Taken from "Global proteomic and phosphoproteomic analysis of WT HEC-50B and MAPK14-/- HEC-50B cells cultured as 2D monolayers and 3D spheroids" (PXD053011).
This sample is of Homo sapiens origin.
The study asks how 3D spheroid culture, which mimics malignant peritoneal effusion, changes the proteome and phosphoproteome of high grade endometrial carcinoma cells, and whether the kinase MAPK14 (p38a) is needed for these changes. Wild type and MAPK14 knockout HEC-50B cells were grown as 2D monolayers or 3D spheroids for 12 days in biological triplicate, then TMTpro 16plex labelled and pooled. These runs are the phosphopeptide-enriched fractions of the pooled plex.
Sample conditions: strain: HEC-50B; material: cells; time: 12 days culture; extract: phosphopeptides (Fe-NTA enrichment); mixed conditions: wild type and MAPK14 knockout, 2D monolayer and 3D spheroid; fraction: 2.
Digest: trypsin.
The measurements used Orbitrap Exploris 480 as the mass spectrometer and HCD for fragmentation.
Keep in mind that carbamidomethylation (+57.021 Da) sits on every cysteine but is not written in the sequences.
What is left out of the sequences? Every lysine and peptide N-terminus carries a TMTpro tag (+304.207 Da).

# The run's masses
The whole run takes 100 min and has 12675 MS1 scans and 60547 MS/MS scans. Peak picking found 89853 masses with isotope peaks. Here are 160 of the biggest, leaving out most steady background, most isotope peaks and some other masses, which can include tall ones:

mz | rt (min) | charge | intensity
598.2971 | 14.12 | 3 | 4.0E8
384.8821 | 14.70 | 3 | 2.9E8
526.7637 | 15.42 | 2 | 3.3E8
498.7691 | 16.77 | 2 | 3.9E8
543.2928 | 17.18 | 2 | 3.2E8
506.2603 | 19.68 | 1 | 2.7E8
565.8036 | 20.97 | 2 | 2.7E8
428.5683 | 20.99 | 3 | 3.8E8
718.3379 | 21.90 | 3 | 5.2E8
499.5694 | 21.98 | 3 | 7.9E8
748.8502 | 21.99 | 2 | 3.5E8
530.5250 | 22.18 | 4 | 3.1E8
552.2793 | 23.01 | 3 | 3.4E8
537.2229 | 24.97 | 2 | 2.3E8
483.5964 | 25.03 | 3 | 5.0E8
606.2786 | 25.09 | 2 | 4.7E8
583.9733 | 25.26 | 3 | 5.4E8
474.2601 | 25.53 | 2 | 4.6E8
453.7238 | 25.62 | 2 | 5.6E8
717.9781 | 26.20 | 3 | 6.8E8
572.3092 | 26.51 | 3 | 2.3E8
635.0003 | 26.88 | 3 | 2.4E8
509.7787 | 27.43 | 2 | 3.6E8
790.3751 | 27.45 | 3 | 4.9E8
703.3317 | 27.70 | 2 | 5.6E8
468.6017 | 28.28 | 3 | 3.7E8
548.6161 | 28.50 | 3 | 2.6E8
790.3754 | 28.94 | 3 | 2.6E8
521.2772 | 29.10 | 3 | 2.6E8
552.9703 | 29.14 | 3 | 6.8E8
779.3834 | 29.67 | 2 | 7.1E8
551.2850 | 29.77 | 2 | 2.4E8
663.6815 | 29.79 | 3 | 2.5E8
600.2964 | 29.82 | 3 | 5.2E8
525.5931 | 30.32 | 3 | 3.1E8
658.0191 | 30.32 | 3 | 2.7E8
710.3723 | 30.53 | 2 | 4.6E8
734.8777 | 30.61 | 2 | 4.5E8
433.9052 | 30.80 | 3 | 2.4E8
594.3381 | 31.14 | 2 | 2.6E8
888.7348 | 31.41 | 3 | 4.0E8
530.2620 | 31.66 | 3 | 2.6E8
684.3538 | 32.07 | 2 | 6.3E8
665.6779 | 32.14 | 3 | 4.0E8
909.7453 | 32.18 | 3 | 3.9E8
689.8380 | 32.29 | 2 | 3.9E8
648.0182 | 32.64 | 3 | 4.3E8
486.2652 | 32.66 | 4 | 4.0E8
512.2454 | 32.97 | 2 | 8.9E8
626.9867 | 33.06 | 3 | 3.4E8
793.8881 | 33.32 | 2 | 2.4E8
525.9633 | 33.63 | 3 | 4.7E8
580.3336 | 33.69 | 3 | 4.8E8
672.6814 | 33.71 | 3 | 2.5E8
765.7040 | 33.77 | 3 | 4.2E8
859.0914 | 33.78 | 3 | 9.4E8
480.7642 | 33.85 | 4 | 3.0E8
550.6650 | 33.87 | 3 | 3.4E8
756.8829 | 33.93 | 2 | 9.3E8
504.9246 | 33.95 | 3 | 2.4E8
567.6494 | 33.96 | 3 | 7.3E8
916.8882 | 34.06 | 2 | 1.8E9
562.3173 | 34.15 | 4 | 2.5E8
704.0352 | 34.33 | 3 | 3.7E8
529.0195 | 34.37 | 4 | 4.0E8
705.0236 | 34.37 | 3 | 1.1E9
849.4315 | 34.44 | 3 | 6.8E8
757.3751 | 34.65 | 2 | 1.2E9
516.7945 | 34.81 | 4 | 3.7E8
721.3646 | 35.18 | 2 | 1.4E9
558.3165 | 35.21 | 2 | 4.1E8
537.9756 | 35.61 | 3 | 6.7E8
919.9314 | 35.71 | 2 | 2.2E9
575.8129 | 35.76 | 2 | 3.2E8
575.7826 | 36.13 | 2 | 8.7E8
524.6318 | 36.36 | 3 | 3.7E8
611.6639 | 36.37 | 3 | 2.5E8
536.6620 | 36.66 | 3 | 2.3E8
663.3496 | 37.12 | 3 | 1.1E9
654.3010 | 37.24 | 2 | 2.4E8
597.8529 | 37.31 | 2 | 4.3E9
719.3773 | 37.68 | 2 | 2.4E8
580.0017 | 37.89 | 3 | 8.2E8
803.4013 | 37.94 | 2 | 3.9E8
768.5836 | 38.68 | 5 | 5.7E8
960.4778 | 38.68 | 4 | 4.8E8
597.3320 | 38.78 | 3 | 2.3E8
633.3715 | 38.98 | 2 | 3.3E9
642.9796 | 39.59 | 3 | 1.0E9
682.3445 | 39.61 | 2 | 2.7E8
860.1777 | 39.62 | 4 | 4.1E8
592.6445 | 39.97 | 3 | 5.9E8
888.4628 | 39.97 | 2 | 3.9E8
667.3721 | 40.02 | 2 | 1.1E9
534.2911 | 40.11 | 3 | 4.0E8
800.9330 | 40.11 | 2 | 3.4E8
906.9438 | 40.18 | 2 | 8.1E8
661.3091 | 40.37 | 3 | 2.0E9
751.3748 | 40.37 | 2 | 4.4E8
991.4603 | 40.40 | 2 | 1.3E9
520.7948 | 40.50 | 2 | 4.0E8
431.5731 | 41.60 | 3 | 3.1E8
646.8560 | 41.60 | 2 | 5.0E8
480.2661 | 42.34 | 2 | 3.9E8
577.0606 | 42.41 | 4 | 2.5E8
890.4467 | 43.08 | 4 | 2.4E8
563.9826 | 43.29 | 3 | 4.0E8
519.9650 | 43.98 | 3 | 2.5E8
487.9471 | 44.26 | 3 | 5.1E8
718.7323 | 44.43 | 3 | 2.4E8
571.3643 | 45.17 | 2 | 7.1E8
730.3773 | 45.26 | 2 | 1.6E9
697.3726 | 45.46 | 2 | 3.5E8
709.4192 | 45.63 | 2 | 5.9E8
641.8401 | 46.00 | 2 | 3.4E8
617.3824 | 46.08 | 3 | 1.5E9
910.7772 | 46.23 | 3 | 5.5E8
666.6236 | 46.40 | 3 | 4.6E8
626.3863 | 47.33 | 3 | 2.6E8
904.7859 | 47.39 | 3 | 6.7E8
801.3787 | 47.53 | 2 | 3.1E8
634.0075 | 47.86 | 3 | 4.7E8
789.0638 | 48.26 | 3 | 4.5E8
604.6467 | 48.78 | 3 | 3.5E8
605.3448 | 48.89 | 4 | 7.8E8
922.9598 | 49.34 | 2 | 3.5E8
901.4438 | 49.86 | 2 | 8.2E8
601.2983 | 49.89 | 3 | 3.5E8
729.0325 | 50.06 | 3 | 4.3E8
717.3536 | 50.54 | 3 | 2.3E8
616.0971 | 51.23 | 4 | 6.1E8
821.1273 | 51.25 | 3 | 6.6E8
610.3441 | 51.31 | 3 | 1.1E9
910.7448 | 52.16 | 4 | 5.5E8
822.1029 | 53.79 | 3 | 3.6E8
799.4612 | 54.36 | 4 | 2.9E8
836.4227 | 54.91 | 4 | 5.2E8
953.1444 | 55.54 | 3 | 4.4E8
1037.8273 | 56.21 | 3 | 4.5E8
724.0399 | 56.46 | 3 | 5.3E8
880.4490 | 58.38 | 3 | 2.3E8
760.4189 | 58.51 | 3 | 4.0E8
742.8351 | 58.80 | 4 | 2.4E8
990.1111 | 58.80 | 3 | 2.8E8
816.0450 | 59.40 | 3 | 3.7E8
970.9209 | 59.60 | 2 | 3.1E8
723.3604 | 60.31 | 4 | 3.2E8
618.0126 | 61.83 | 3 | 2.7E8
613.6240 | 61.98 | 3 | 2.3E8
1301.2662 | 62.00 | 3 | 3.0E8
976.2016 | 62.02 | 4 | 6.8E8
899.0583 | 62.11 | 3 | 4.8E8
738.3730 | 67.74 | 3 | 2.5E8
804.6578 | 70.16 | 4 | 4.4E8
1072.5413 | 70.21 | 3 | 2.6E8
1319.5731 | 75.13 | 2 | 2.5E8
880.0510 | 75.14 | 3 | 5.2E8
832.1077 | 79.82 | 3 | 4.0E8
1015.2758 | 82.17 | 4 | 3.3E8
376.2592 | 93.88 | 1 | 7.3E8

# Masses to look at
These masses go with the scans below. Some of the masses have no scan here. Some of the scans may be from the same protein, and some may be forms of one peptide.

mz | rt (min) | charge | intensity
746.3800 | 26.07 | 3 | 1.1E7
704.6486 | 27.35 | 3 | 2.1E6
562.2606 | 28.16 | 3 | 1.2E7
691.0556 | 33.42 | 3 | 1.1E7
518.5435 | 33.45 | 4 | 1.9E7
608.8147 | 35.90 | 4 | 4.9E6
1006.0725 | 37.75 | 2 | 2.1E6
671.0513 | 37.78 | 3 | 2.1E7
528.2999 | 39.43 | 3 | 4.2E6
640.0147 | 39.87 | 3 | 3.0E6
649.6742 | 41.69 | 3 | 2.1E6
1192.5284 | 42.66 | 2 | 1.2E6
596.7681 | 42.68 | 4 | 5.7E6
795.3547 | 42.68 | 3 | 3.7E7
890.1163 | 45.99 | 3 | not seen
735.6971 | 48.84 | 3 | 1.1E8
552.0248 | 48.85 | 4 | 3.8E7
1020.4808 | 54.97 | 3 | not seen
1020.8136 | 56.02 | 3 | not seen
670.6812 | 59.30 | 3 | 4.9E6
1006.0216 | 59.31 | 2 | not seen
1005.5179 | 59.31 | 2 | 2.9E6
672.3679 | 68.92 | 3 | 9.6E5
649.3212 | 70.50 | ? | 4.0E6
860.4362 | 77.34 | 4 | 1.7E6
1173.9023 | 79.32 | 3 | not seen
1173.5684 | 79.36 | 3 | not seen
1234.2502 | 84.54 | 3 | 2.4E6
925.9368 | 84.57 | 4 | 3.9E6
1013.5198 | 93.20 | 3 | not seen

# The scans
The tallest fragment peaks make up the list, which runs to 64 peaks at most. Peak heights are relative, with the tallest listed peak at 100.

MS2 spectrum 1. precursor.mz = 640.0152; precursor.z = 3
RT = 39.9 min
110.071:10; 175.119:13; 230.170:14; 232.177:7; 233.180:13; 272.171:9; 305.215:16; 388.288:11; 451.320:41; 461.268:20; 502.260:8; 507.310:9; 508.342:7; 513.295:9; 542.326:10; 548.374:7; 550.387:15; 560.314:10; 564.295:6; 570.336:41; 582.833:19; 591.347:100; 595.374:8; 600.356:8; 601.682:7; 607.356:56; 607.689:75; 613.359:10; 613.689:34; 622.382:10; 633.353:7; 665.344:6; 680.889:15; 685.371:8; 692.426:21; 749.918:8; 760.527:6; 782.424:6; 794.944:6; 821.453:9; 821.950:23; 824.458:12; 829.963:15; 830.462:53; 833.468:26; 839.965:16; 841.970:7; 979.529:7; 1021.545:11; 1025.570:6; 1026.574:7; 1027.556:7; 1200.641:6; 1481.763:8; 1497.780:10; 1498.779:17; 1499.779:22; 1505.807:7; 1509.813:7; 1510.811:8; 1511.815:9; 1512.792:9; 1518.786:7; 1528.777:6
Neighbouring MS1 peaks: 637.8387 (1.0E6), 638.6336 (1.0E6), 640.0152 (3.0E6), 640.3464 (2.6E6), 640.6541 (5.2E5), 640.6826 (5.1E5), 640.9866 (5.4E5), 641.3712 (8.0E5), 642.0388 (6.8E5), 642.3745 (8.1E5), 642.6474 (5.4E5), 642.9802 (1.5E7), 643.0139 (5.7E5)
Interpreted peaks:
451.32 y1
550.39 y2
760.53 y4
1499.78 y10
1481.76 y10-H2O
502.26 b6-H3PO4 2+
685.37 b10-H3PO4 2+
607.36 prec-H3PO4 3+
305.22 tag ion
607.69 prec-H3PO4 3+ M+1
Rank 1: NES(ph)RTEGPIVK (65%) or NESRT(ph)EGPIVK (30%)
The site of the modification is ambiguous.
Source protein: Activity-dependent neuroprotector homeobox protein 2 (ADNP2, Q6IQ32)

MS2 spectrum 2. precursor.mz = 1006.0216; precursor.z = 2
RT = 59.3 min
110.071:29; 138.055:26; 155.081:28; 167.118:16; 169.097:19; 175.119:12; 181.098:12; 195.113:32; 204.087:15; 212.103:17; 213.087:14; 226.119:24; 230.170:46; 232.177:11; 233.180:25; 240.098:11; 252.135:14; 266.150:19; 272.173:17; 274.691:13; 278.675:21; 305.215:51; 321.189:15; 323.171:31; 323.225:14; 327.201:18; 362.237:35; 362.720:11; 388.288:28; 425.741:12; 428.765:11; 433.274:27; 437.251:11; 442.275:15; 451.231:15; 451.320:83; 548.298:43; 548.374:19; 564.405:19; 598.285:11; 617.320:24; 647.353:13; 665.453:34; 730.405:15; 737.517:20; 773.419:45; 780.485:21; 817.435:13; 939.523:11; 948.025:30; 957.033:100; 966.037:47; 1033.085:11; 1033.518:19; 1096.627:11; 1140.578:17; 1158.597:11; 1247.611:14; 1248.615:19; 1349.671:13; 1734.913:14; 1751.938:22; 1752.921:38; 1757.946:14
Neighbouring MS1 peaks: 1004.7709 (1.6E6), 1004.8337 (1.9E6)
Interpreted peaks:
451.32 y1
564.41 y2
665.45 y3
780.49 y4
433.27 b1
548.30 b2
617.32 b3-H3PO4
730.41 b4-H3PO4
817.44 b5-H3PO4
1033.52 b7-H3PO4
1247.61 b9-H3PO4
305.22 tag ion
1248.62 b9-H3PO4 M+1
Rank 1: QDS(ph)LSSEVDTLK with an M+1 precursor (80%) or QDSLS(ph)SEVDTLK with an M+1 precursor (15%)
The site of the modification is ambiguous.
Source protein: Golgin subfamily A member 3 (GOLGA3, Q08378)

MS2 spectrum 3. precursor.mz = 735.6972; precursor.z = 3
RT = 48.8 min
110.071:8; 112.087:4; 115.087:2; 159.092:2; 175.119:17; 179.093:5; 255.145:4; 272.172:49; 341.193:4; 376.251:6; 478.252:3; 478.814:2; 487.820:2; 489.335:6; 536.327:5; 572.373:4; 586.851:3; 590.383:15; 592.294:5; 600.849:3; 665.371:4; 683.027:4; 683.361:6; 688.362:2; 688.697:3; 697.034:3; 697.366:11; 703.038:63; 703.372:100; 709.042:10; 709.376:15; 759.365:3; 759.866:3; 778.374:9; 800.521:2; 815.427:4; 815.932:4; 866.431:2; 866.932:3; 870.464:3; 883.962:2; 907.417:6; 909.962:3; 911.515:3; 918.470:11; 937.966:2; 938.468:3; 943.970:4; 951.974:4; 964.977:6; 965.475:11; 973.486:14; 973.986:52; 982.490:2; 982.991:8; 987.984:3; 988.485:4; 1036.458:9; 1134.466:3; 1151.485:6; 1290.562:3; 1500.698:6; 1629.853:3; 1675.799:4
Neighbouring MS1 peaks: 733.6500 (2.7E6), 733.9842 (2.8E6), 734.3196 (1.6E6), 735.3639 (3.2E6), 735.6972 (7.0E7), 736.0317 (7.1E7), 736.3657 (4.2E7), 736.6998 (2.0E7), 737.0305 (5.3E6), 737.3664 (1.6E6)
Interpreted peaks:
175.12 y1
272.17 y2
376.25 b1
489.34 b2
590.38 b3
800.52 b5
478.81 b6 2+
536.33 b7 2+
600.85 b8 2+
665.37 b9 2+
1629.85 b12
815.43 b12 2+
883.96 b13 2+
255.15 y2-NH3
341.19 y3-H3PO4
478.25 y4-H3PO4
592.29 y6-H3PO4
778.37 y7-H3PO4
907.42 y8-H3PO4
1036.46 y9-H3PO4
1151.49 y10-H3PO4
759.37 y13-H3PO4 2+
866.43 y15-H3PO4 2+
572.37 b3-H2O
918.47 b14-H3PO4 2+
703.04 prec-H3PO4 3+
110.07 H immonium
112.09 R-NH3 immonium
159.09 W immonium
703.37 prec-H3PO4 3+ M+1
759.87 y13-H3PO4 2+ M+1
815.93 b12 2+ M+1
866.93 y15-H3PO4 2+ M+1
Rank 1: ALTPIRDEEWGGHS(ph)PR (99%)
Source protein: Lipolysis-stimulated lipoprotein receptor (LSR, Q86X29)

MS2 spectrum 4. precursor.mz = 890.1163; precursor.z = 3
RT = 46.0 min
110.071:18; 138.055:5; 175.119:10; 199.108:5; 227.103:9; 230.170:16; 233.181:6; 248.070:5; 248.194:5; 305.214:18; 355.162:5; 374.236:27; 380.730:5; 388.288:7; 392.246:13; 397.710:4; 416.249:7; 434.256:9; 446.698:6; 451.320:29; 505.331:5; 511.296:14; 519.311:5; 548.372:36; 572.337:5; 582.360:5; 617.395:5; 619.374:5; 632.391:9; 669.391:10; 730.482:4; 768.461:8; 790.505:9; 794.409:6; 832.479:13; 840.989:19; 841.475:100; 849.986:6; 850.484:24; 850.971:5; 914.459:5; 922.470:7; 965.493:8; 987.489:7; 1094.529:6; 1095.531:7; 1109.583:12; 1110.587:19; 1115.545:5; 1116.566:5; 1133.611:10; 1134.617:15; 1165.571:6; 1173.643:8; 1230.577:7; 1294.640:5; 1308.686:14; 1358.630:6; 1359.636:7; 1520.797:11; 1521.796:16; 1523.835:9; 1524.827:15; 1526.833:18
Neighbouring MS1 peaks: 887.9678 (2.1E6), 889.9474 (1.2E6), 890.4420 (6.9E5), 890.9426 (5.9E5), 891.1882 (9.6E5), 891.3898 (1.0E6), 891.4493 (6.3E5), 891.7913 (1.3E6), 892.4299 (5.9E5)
Interpreted peaks:
175.12 y1
987.49 y9
1115.55 y10
1230.58 y11
1358.63 y12
519.31 b2
632.39 b3
1173.64 b9
392.25 a1
110.07 H immonium
305.21 tag ion
1359.64 y12 M+1
Rank 1: DVLQAAAAEHQDQGQEVNGEVR (90%)
Source protein: Golgin subfamily A member 3 (GOLGA3, Q08378)

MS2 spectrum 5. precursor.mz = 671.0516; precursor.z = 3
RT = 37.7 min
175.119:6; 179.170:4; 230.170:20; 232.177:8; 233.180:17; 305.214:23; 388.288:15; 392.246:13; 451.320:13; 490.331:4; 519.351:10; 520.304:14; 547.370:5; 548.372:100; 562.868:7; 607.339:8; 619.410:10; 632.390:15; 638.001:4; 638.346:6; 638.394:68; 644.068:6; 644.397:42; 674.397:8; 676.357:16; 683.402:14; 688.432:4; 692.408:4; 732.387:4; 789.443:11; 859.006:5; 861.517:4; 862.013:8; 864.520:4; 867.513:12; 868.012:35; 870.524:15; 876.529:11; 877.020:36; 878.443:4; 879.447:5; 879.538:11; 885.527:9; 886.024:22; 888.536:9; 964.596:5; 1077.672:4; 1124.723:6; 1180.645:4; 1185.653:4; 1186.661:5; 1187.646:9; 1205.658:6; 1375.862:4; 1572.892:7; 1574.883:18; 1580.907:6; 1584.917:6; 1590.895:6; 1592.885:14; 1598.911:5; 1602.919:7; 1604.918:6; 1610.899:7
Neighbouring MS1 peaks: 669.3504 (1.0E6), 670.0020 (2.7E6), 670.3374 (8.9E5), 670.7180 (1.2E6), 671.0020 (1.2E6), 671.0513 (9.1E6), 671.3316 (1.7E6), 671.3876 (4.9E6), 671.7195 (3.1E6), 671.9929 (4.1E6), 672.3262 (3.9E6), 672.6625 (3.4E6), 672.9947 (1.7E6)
Interpreted peaks:
451.32 y1
548.37 y2
519.35 y4 2+
1124.72 y5
562.87 y5 2+
619.41 y6 2+
392.25 b1
520.30 b2
607.34 b3
732.39 b8 2+
676.36 b4-H3PO4
789.44 b5-H3PO4
683.40 b8-H3PO4 2+
638.39 prec-H3PO4 3+
305.21 tag ion
Rank 1: SQSS(ph)LSGKPK (95%) or SQS(ph)SLSGKPK (5%)
The site of the modification is ambiguous.
Source protein: Bridge-like lipid transfer protein family member 3B (BLTP3B, A0JNW5)

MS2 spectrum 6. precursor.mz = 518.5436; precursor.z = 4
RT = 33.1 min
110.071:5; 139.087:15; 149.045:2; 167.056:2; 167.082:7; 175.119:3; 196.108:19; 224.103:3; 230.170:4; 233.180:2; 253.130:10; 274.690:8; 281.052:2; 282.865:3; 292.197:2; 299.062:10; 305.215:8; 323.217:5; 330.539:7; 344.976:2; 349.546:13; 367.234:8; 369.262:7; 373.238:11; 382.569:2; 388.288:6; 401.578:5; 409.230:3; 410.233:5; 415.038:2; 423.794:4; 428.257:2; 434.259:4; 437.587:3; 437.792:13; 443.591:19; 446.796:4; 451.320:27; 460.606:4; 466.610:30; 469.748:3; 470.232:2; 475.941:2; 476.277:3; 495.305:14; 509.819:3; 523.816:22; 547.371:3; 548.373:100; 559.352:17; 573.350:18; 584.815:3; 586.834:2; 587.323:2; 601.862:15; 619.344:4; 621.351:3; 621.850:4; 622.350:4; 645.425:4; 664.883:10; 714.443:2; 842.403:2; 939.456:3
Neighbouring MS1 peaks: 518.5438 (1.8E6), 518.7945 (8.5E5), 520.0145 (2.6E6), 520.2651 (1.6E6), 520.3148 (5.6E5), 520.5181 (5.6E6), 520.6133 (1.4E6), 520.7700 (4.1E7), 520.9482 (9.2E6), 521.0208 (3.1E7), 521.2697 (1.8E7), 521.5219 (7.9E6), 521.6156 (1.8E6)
Interpreted peaks:
451.32 y1
548.37 y2
274.69 y2 2+
645.43 y3
323.22 y3 2+
369.26 b1 2+
495.31 b3 2+
330.54 b3 3+
601.86 b5 2+
401.58 b5 3+
714.44 y4-H3PO4
664.88 b7-H3PO4 2+
110.07 H immonium
305.22 tag ion
Rank 1: KDHNVGS(ph)PPK (99%)
Source protein: Bridge-like lipid transfer protein family member 3B (BLTP3B, A0JNW5)

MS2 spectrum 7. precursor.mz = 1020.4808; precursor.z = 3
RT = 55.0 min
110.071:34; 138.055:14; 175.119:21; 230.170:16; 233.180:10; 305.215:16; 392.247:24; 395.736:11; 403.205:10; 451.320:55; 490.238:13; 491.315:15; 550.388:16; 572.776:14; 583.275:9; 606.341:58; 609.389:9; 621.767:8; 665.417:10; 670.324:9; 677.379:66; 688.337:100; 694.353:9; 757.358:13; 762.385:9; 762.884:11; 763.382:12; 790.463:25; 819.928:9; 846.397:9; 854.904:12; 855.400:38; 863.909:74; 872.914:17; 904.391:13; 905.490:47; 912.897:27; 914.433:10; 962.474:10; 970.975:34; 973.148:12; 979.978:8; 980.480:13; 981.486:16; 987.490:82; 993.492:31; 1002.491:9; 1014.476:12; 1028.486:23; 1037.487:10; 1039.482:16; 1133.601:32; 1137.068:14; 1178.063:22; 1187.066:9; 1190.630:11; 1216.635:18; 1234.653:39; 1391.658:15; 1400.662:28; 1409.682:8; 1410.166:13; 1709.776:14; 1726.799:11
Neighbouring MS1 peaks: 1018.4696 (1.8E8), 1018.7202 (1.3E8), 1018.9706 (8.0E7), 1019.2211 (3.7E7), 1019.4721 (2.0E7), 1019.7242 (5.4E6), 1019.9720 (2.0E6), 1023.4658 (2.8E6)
Interpreted peaks:
175.12 y1
403.21 y4
490.24 y5
688.34 y7
621.77 y12 2+
912.90 y18 2+
392.25 b1
491.32 b2
606.34 b3
677.38 b4
790.46 b5
905.49 b6
1133.60 b8
1234.65 b9
670.32 y7-H2O
757.36 y8-H3PO4
572.78 y12-H3PO4 2+
1726.80 y18-H3PO4
863.91 y18-H3PO4 2+
904.39 y18-NH3 2+
914.43 y19-H3PO4 2+
970.98 y20-H3PO4 2+
1028.49 y21-H3PO4 2+
1178.06 y24-H3PO4 2+
1216.64 b9-H2O
1137.07 b20-H3PO4 2+
987.49 prec-H3PO4 3+
1014.48 prec-NH3 3+
583.28 internal PPSTAE
305.22 tag ion
Rank 1: SVDALDDLTPPSTAESGSRS(ph)PTSNGGR with an M+1 precursor (98%)
Source protein: Lipolysis-stimulated lipoprotein receptor (LSR, Q86X29)

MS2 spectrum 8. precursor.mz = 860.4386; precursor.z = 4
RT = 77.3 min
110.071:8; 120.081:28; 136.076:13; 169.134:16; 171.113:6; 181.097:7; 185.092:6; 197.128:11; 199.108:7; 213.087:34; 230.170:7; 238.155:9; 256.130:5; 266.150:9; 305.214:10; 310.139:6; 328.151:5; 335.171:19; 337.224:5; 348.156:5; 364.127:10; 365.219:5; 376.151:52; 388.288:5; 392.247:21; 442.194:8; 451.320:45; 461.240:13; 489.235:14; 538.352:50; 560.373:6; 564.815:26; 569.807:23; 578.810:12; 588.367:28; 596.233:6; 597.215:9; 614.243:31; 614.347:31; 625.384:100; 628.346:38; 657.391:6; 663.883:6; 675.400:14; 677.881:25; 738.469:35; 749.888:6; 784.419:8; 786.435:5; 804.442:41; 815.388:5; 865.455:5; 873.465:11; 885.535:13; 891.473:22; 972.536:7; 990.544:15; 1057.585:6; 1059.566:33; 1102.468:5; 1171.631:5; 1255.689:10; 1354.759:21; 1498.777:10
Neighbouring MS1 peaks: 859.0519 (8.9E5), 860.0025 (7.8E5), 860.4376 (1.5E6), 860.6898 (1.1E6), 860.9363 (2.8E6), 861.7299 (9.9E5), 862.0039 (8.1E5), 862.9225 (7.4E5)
Interpreted peaks:
451.32 y1
538.35 y2
625.38 y3
738.47 y4
885.54 y5
1057.59 y7
1171.63 y8
1498.78 y11
749.89 y11 2+
392.25 b1
588.37 b3
675.40 b4
804.44 b5
891.47 b6
990.54 b7
657.39 b4-H2O
786.44 b5-H2O
873.47 b6-H2O
972.54 b7-H2O
1059.57 b8-H3PO4
1255.69 b10-H3PO4
1354.76 b11-H3PO4
560.37 a3
169.13 internal PV-CO
171.11 internal PT-CO
181.10 internal PT-H2O
185.09 internal PD-CO
197.13 internal PV
199.11 internal PT
213.09 internal PD
310.14 internal PTE-H2O
328.15 internal PTE
364.13 internal VS(ph)P
376.15 internal PDY
442.19 internal PTEN
489.24 internal PDYL
614.24 internal PTENGD
120.08 F immonium
136.08 Y immonium
305.21 tag ion
Rank 1: SPVSESVS(ph)PVVPDYLPTENGDFLSSK (99%)
Source protein: Bridge-like lipid transfer protein family member 3B (BLTP3B, A0JNW5)

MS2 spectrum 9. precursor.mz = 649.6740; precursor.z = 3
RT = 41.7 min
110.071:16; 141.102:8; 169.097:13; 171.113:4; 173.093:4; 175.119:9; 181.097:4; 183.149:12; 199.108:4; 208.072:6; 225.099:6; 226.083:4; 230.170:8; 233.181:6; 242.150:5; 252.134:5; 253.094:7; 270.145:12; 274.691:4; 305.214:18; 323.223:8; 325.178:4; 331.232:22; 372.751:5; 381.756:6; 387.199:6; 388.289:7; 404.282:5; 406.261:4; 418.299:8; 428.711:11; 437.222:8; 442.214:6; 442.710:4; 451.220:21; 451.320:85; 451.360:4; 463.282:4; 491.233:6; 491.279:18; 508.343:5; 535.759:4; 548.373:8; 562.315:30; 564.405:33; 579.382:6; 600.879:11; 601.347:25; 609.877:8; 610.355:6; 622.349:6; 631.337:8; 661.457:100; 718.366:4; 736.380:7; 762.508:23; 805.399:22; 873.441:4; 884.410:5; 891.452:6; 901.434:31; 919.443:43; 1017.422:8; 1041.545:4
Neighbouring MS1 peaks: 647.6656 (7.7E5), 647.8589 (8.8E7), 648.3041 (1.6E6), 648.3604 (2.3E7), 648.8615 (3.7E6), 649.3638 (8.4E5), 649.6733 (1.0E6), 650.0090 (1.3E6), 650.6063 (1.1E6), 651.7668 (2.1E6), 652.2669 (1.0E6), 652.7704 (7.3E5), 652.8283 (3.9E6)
Interpreted peaks:
451.32 y1
564.41 y2
661.46 y3
331.23 y3 2+
762.51 y4
381.76 y4 2+
491.28 b2
562.32 b3
736.38 b5
1017.42 b7
372.75 y4-H2O 2+
631.34 b4-H2O
718.37 b5-H2O
805.40 b6-H3PO4
919.44 b7-H3PO4
463.28 a2
141.10 internal PA-CO
169.10 internal PA
171.11 internal TP-CO
173.09 internal AT
181.10 internal TP-H2O
199.11 internal TP
252.13 internal PAT-H2O
270.15 internal PAT
305.21 tag ion
Rank 1: GEASSS(ph)NPATPIK (90%) or GEASS(ph)SNPATPIK (5%)
The site of the modification is ambiguous.
Source protein: Golgin subfamily A member 3 (GOLGA3, Q08378)

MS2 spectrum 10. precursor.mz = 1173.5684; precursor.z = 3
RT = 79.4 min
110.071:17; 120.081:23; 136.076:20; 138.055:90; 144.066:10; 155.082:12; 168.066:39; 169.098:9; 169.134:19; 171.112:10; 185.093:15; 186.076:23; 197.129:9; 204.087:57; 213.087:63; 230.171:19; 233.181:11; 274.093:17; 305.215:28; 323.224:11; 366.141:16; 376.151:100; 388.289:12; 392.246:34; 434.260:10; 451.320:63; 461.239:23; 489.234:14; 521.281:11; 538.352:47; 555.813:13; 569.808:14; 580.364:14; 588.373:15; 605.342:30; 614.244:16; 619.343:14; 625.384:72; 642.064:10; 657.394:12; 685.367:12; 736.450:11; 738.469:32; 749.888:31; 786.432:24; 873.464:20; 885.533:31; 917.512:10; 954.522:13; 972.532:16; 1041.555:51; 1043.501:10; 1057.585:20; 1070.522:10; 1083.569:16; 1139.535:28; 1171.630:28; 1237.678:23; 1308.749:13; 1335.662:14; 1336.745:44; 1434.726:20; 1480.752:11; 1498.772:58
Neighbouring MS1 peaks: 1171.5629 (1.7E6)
Compared with scan 8, this peptide measures about 79.96 Da heavier. The peaks in common include scan 8's y2, y3, y4, y5, y7, y8, y11 and y11 2+.
Interpreted peaks:
451.32 y1
538.35 y2
625.38 y3
738.47 y4
885.53 y5
1057.59 y7
1171.63 y8
1498.77 y11
749.89 y11 2+
392.25 b1
588.37 b3
1480.75 y11-H2O
657.39 b4-H3PO4
786.43 b5-H3PO4
873.46 b6-H3PO4
972.53 b7-H3PO4
1139.54 b8-H3PO4
1335.66 b10-H3PO4
1434.73 b11-H3PO4
169.13 internal PV-CO
185.09 internal PD-CO
197.13 internal PV
213.09 internal PD
376.15 internal PDY
489.23 internal PDYL
614.24 internal PTENGD
120.08 F immonium
136.08 Y immonium
305.22 tag ion
Rank 1: SPVS(ph)ESVS(ph)PVVPDYLPTENGDFLSSK (70%) or SPVSES(ph)VS(ph)PVVPDYLPTENGDFLSSK (25%)
The site of the modification is ambiguous.
Source protein: Bridge-like lipid transfer protein family member 3B (BLTP3B, A0JNW5)

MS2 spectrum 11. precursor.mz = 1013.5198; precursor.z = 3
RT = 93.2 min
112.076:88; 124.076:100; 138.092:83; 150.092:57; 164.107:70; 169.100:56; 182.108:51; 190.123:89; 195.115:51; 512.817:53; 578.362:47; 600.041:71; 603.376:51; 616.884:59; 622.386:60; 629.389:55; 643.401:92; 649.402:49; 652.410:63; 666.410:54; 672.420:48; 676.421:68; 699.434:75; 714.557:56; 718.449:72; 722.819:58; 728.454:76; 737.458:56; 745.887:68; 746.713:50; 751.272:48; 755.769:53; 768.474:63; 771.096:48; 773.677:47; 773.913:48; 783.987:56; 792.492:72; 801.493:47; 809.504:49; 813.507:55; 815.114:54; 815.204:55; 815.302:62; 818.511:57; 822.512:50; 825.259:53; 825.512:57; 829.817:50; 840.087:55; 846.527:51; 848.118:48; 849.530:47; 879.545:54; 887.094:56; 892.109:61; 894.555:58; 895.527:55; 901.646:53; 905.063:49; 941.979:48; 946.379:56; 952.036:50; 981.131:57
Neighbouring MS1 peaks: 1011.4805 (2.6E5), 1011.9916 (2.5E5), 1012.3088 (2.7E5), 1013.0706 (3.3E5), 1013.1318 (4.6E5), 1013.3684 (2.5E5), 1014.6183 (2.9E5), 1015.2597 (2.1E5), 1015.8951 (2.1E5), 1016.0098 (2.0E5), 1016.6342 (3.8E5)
Interpreted peaks: none made
Rank 1: not identified

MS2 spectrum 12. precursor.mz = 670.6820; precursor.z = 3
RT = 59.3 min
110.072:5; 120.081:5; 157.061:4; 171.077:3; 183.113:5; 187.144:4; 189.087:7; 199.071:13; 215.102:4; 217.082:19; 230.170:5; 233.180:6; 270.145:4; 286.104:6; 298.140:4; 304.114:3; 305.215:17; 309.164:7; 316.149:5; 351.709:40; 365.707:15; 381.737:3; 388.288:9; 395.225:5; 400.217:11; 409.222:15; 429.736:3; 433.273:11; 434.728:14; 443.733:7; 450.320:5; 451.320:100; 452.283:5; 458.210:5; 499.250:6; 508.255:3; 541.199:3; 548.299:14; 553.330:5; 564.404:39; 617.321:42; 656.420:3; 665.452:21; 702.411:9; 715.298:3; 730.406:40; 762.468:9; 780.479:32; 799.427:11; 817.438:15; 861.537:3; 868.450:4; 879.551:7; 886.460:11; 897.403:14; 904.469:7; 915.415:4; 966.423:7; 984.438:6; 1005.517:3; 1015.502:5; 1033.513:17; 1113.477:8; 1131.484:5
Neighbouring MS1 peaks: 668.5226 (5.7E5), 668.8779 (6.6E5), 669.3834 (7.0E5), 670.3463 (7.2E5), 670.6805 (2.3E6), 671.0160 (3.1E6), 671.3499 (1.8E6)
Interpreted peaks:
451.32 y1
564.40 y2
665.45 y3
780.48 y4
879.55 y5
433.27 b1
548.30 b2
715.30 b3
915.42 b5
1131.48 b7
762.47 y4-H2O
381.74 y4-H2O 2+
861.54 y5-H2O
617.32 b3-H3PO4
730.41 b4-H3PO4
817.44 b5-H3PO4
897.40 b5-H2O
904.47 b6-H3PO4
984.44 b6-H2O
1033.51 b7-H3PO4
1113.48 b7-H2O
1005.52 prec 2+
189.09 internal SE-CO
199.07 internal SE-H2O
215.10 internal VD
217.08 internal SE
286.10 internal SSE-H2O
298.14 internal SEV-H2O
304.11 internal SSE
316.15 internal SEV
305.22 tag ion
Rank 1: QDS(ph)LSSEVDTLK (99%)
Source protein: Golgin subfamily A member 3 (GOLGA3, Q08378)

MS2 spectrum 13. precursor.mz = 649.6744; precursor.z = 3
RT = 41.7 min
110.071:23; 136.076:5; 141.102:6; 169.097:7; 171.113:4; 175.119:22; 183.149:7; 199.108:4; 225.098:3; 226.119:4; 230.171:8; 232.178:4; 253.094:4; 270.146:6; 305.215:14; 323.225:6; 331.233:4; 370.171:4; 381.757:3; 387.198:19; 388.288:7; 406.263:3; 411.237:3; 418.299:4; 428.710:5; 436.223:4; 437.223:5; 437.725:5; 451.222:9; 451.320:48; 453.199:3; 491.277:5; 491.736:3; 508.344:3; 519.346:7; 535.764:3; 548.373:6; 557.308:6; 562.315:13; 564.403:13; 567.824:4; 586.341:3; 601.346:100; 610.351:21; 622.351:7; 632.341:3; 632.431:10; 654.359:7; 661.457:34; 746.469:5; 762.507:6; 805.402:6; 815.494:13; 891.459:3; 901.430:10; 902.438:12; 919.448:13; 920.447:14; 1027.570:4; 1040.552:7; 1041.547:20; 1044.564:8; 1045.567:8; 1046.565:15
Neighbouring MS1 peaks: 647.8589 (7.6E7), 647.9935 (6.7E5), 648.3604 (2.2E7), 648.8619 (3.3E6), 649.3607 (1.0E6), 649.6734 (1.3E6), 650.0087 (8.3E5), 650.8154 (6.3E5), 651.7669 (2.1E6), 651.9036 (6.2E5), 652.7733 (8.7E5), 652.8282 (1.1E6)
Interpreted peaks:
451.32 y1
564.40 y2
661.46 y3
331.23 y3 2+
762.51 y4
381.76 y4 2+
491.28 b2
562.32 b3
805.40 b6-H3PO4
919.45 b7-H3PO4
270.15 internal PAT
370.17 internal SNPA
305.22 tag ion
920.45 b7-H3PO4 M+1
Rank 1: GEASS(ph)SNPATPIK (40%) or GEAS(ph)SSNPATPIK (30%) or GEASSS(ph)NPATPIK (25%)
The site of the modification is ambiguous.
Source protein: Golgin subfamily A member 3 (GOLGA3, Q08378)

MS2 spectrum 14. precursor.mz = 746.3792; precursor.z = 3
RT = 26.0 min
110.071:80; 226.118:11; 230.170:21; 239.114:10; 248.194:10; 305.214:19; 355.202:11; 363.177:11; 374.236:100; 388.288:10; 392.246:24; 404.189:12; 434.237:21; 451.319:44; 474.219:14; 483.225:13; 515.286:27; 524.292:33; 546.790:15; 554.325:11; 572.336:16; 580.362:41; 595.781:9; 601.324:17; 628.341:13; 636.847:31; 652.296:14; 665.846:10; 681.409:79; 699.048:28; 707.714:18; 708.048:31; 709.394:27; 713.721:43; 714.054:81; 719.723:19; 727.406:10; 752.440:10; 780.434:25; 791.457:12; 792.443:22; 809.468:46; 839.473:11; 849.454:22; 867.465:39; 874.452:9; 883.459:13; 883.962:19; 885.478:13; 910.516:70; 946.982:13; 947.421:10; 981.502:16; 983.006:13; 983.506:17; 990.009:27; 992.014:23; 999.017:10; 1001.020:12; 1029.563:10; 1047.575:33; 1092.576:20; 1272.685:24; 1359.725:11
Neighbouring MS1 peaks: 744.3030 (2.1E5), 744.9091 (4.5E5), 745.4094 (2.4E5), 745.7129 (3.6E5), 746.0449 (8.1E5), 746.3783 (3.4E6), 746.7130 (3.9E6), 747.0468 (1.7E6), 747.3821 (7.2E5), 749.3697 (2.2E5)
Interpreted peaks:
451.32 y1
580.36 y2
681.41 y3
809.47 y4
910.52 y5
1047.58 y6
524.29 y6 2+
1272.69 y8
636.85 y8 2+
1359.73 y9
883.46 y13 2+
404.19 b4 2+
483.23 b6 2+
595.78 b8 2+
791.46 y4-H2O
792.44 y4-NH3
1029.56 y6-H2O
515.29 y6-H2O 2+
874.45 y13-H2O 2+
572.34 b3-H3PO4
652.30 b3-H2O
709.39 b4-H3PO4
355.20 b4-H3PO4 2+
780.43 b5-H3PO4
867.47 b6-H3PO4
947.42 b6-H2O
434.24 b6-H3PO4 2+
474.22 b6-H2O 2+
1092.58 b8-H3PO4
546.79 b8-H3PO4 2+
665.85 b10-H3PO4 2+
713.72 prec-H3PO4 3+
226.12 internal PQ
239.11 internal TH
363.18 internal PQH
110.07 H immonium
305.21 tag ion
714.05 prec-H3PO4 3+ M+1
883.96 y13 2+ M+1
Rank 1: S(ph)PTHASPQHTQTEK (90%) or SPT(ph)HASPQHTQTEK (10%)
The site of the modification is ambiguous.
Source protein: Bridge-like lipid transfer protein family member 3B (BLTP3B, A0JNW5)

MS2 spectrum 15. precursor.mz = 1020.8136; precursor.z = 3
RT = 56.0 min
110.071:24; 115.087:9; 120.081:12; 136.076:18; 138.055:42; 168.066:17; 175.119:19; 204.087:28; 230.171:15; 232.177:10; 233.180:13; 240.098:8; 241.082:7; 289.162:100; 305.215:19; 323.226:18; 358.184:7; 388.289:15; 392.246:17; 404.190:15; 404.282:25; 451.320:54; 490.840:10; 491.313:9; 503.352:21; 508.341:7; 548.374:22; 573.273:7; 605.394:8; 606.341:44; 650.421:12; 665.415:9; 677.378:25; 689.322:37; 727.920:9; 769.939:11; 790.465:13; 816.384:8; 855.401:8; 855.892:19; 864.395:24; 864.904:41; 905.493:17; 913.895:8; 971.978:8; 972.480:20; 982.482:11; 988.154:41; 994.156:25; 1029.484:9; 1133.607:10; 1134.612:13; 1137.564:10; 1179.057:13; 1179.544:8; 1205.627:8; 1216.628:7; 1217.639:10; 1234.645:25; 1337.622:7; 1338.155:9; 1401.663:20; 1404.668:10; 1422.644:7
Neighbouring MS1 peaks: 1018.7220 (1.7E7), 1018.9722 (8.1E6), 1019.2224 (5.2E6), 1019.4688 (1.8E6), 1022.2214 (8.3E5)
Interpreted peaks:
175.12 y1
289.16 y3
404.19 y4
689.32 y7
392.25 b1
491.31 b2
606.34 b3
677.38 b4
790.47 b5
905.49 b6
1133.61 b8
1234.65 b9
573.27 y12-H3PO4 2+
864.40 y18-H3PO4 2+
1216.63 b9-H2O
305.22 tag ion
864.90 y18-H3PO4 2+ M+1
1134.61 b8 M+1
1217.64 b9-H2O M+1
Rank 1: SVDALDDLTPPSTAESGS(ph)RSPTSN(deam)GGR with an M+1 precursor (90%)
Source protein: Lipolysis-stimulated lipoprotein receptor (LSR, Q86X29)

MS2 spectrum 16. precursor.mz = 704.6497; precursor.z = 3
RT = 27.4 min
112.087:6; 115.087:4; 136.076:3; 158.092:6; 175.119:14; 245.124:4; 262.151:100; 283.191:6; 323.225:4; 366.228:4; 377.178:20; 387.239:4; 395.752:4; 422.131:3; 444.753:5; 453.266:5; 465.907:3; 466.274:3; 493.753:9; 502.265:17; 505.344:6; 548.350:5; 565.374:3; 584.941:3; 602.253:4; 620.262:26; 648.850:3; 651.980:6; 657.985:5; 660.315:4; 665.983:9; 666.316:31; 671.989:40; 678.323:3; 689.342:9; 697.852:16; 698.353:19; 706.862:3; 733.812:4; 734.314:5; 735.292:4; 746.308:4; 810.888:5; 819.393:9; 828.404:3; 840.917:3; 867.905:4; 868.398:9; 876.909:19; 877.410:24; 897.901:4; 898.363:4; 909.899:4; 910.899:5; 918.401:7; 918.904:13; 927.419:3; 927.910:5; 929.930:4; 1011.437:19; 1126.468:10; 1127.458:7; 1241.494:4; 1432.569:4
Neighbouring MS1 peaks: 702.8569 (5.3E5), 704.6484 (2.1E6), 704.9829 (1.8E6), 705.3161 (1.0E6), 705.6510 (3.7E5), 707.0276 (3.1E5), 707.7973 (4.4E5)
Interpreted peaks:
175.12 y1
262.15 y2
377.18 y3
620.26 y5
735.29 y6
898.36 y7
1011.44 y8
1126.47 y9
1241.49 y10
548.35 b2
868.40 b11 2+
158.09 y1-NH3
245.12 y2-NH3
602.25 y5-H2O
733.81 y12-H3PO4 2+
387.24 b4-H3PO4 2+
444.75 b5-H3PO4 2+
502.27 b6-H3PO4 2+
697.85 b9-H3PO4 2+
819.39 b11-H3PO4 2+
876.91 b12-H3PO4 2+
671.99 prec-H3PO4 3+
112.09 R-NH3 immonium
136.08 Y immonium
698.35 b9-H3PO4 2+ M+1
734.31 y12-H3PO4 2+ M+1
877.41 b12-H3PO4 2+ M+1
Rank 1: SRS(ph)RDDLYDQDDSR (90%) or S(ph)RSRDDLYDQDDSR (5%)
The site of the modification is ambiguous.
Source protein: Lipolysis-stimulated lipoprotein receptor (LSR, Q86X29)

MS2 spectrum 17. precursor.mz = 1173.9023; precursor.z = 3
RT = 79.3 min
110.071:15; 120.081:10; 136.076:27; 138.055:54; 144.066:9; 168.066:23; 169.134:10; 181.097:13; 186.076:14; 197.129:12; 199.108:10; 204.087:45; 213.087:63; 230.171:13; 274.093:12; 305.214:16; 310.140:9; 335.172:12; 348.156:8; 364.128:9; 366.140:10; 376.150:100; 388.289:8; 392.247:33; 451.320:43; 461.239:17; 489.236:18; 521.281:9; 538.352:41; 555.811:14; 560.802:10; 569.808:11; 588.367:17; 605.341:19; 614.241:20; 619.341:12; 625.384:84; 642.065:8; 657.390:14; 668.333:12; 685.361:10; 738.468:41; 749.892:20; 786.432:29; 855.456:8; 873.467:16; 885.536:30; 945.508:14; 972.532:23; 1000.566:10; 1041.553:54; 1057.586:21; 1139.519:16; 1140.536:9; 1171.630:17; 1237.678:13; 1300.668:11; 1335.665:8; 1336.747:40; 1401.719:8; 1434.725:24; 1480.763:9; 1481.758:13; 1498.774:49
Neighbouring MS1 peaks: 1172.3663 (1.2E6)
Interpreted peaks:
451.32 y1
538.35 y2
625.38 y3
738.47 y4
885.54 y5
1000.57 y6
1057.59 y7
1171.63 y8
1300.67 y9
1401.72 y10
1498.77 y11
749.89 y11 2+
392.25 b1
588.37 b3
1480.76 y11-H2O
1481.76 y11-NH3
657.39 b4-H3PO4
786.43 b5-H3PO4
873.47 b6-H3PO4
972.53 b7-H3PO4
1335.67 b10-H3PO4
1434.73 b11-H3PO4
169.13 internal PV-CO
181.10 internal PT-H2O
197.13 internal PV
199.11 internal PT
213.09 internal PD
364.13 internal PVS(ph)
376.15 internal PDY
489.24 internal PDYL
614.24 internal PTENGD
120.08 F immonium
136.08 Y immonium
305.21 tag ion
Rank 1: SPVS(ph)ESVS(ph)PVVPDYLPTENGDFLSSK with an M+1 precursor (70%) or SPVSES(ph)VS(ph)PVVPDYLPTENGDFLSSK with an M+1 precursor (30%)
The site of the modification is ambiguous.
Source protein: Bridge-like lipid transfer protein family member 3B (BLTP3B, A0JNW5)

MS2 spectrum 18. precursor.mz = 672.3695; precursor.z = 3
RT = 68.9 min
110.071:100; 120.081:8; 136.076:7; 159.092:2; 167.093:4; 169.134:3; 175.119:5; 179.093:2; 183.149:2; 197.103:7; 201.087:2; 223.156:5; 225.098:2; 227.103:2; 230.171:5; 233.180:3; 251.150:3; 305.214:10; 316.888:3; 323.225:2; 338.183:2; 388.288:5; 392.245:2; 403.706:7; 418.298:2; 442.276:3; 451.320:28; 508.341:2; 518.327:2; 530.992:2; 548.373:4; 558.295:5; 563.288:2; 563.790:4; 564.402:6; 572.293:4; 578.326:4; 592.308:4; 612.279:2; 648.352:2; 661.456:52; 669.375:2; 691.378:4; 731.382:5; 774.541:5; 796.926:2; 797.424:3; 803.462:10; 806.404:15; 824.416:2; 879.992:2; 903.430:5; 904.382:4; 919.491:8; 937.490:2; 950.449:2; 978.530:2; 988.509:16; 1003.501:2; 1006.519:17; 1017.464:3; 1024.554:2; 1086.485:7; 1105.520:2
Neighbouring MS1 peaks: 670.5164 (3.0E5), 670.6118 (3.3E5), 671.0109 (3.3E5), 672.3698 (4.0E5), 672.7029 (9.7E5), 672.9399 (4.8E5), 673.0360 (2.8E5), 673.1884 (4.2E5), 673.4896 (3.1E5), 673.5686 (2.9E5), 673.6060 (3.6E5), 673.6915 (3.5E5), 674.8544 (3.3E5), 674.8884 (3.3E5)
Interpreted peaks:
451.32 y1
564.40 y2
661.46 y3
774.54 y4
392.25 b1
904.38 b5
1017.46 b6
592.31 b3-H3PO4
691.38 b4-H3PO4
806.40 b5-H3PO4
919.49 b6-H3PO4
1006.52 b7-H3PO4
1086.49 b7-H2O
572.29 b8-H3PO4 2+
612.28 b8-H2O 2+
197.10 internal SH-CO
223.16 internal HI-CO
225.10 internal SH
251.15 internal HI
338.18 internal LSH
110.07 H immonium
305.21 tag ion
Rank 1: SMS(ph)VDLSHIPLK (90%) or S(ph)MSVDLSHIPLK (5%)
The site of the modification is ambiguous.
Source protein: Bridge-like lipid transfer protein family member 3B (BLTP3B, A0JNW5)

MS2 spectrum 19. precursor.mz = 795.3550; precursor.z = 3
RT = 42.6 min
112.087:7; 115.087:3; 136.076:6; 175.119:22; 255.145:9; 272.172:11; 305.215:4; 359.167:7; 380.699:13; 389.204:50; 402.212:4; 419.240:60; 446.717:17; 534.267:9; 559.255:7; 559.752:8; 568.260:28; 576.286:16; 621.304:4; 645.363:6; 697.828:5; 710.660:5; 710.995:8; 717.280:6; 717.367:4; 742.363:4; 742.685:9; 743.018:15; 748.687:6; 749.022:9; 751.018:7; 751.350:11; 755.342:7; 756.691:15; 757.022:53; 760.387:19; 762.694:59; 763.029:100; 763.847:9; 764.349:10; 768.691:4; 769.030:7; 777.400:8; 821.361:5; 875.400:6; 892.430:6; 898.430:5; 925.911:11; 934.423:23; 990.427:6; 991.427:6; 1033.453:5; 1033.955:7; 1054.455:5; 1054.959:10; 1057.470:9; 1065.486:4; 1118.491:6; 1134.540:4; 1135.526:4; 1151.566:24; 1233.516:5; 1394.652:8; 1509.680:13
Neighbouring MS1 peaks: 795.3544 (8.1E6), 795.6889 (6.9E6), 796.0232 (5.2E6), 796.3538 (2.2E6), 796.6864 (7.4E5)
Interpreted peaks:
175.12 y1
272.17 y2
419.24 y3
534.27 y4
777.40 y6
389.20 y6 2+
892.43 y7
446.72 y7 2+
568.26 y9 2+
763.85 y12 2+
821.36 y13 2+
255.15 y2-NH3
402.21 y3-NH3
875.40 y7-NH3
990.43 y8-NH3
1118.49 y9-NH3
559.75 y9-NH3 2+
1233.52 y10-NH3
645.36 b3-H3PO4
760.39 b4-H3PO4
380.70 b4-H3PO4 2+
1151.57 b7-H3PO4
576.29 b7-H3PO4 2+
1394.65 b9-H3PO4
697.83 b9-H3PO4 2+
1509.68 b10-H3PO4
755.34 b10-H3PO4 2+
934.42 b13-H3PO4 2+
762.69 prec-H3PO4 3+
359.17 internal DSR
112.09 R-NH3 immonium
136.08 Y immonium
305.22 tag ion
763.03 prec-H3PO4 3+ M+1
764.35 y12 2+ M+1
991.43 y8-NH3 M+1
Rank 1: S(ph)RDDLYDQDDSRDFPR (99%)
Source protein: Lipolysis-stimulated lipoprotein receptor (LSR, Q86X29)

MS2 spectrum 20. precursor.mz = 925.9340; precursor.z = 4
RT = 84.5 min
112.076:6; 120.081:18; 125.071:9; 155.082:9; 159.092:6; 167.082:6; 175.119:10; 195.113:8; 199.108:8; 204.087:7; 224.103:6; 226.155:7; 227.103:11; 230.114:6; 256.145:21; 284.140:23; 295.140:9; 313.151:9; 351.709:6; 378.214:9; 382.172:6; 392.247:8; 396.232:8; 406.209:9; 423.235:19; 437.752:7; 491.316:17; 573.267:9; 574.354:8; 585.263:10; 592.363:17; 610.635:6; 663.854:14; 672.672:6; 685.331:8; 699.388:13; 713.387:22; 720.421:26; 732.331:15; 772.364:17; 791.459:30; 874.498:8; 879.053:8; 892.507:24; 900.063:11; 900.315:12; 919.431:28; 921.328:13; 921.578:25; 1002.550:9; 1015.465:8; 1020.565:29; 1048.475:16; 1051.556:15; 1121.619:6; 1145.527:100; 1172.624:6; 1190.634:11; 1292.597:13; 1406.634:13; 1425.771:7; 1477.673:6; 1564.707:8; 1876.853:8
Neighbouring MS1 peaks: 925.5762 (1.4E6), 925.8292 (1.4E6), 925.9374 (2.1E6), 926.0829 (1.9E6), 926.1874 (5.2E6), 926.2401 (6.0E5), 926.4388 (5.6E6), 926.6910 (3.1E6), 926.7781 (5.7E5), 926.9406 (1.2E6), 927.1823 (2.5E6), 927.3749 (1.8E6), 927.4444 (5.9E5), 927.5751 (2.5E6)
Interpreted peaks:
175.12 y1
423.24 y3
685.33 y5
772.36 y6
919.43 y7
1048.48 y8
1145.53 y9
573.27 y9 2+
1292.60 y10
1406.63 y11
1477.67 y12
1564.71 y13
1876.85 y16
392.25 b1
491.32 b2
592.36 b3
720.42 b4
791.46 b5
892.51 b6
1020.57 b7
1121.62 b8
406.21 y3-NH3
574.35 b3-H2O
874.50 b6-H2O
1002.55 b7-H2O
1190.63 b9-H3PO4
155.08 internal PG
199.11 internal PE-CO
227.10 internal PE
230.11 internal TQ
256.15 internal PW-CO
284.14 internal PW
295.14 internal PSQ-H2O
313.15 internal PSQ
585.26 internal PSQSAN
120.08 F immonium
159.09 W immonium
Rank 1: SVTQATQTS(ph)PGVPWPSQSANFPEFSFDFTR (95%)
Source protein: Bridge-like lipid transfer protein family member 3B (BLTP3B, A0JNW5)

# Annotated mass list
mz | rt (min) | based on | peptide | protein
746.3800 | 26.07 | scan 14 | S(ph)PTHASPQHTQTEK (site uncertain) | BLTP3B
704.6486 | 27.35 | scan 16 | SRS(ph)RDDLYDQDDSR (site uncertain) | LSR
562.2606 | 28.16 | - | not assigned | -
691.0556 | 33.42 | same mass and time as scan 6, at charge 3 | KDHNVGS(ph)PPK | BLTP3B
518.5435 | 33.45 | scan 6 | KDHNVGS(ph)PPK | BLTP3B
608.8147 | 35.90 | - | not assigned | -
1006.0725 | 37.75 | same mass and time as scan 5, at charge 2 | SQSS(ph)LSGKPK (site uncertain) | BLTP3B
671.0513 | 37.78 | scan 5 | SQSS(ph)LSGKPK (site uncertain) | BLTP3B
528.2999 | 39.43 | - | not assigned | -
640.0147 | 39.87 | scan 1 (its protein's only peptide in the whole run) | NES(ph)RTEGPIVK (site uncertain) | ADNP2 (rests on one peptide)
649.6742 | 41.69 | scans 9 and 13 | GEASSS(ph)NPATPIK (site uncertain) | GOLGA3
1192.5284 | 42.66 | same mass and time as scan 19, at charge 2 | S(ph)RDDLYDQDDSRDFPR | LSR
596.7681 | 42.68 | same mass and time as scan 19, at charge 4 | S(ph)RDDLYDQDDSRDFPR | LSR
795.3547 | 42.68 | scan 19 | S(ph)RDDLYDQDDSRDFPR | LSR
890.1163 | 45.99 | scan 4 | DVLQAAAAEHQDQGQEVNGEVR | GOLGA3
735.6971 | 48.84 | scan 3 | ALTPIRDEEWGGHS(ph)PR | LSR
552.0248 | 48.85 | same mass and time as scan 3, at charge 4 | ALTPIRDEEWGGHS(ph)PR | LSR
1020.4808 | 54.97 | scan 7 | SVDALDDLTPPSTAESGSRS(ph)PTSNGGR with an M+1 precursor | LSR
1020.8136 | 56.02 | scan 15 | SVDALDDLTPPSTAESGS(ph)RSPTSN(deam)GGR with an M+1 precursor | LSR
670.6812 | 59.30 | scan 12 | QDS(ph)LSSEVDTLK | GOLGA3
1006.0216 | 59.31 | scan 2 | QDS(ph)LSSEVDTLK with an M+1 precursor (site uncertain) | GOLGA3
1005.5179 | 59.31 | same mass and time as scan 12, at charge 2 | QDS(ph)LSSEVDTLK | GOLGA3
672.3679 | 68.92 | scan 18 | SMS(ph)VDLSHIPLK (site uncertain) | BLTP3B
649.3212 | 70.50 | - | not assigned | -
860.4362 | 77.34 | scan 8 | SPVSESVS(ph)PVVPDYLPTENGDFLSSK | BLTP3B
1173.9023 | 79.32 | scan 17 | SPVS(ph)ESVS(ph)PVVPDYLPTENGDFLSSK with an M+1 precursor (site uncertain) | BLTP3B
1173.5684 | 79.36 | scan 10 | SPVS(ph)ESVS(ph)PVVPDYLPTENGDFLSSK (site uncertain) | BLTP3B
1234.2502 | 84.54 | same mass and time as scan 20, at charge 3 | SVTQATQTS(ph)PGVPWPSQSANFPEFSFDFTR | BLTP3B
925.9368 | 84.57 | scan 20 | SVTQATQTS(ph)PGVPWPSQSANFPEFSFDFTR | BLTP3B
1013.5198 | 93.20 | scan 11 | not assigned | -

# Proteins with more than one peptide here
- Scans 2, 4, 9, 12 and 13: 3 peptides of Golgin subfamily A member 3 (GOLGA3, Q08378). These scans cover residues 363-384, 463-474 and 1387-1399 of its 1498 residues.
- Scans 3, 7, 15, 16 and 19: 4 peptides of Lipolysis-stimulated lipoprotein receptor (LSR, Q86X29). These scans cover residues 451-466, 493-519 and 528-545 of its 649 residues.
- Scans 5, 6, 8, 10, 14, 17, 18 and 20: 6 peptides of Bridge-like lipid transfer protein family member 3B (BLTP3B, A0JNW5). These scans cover residues 408-431, 884-909, 933-944, 1078-1087 and 1394-1423 of its 1464 residues.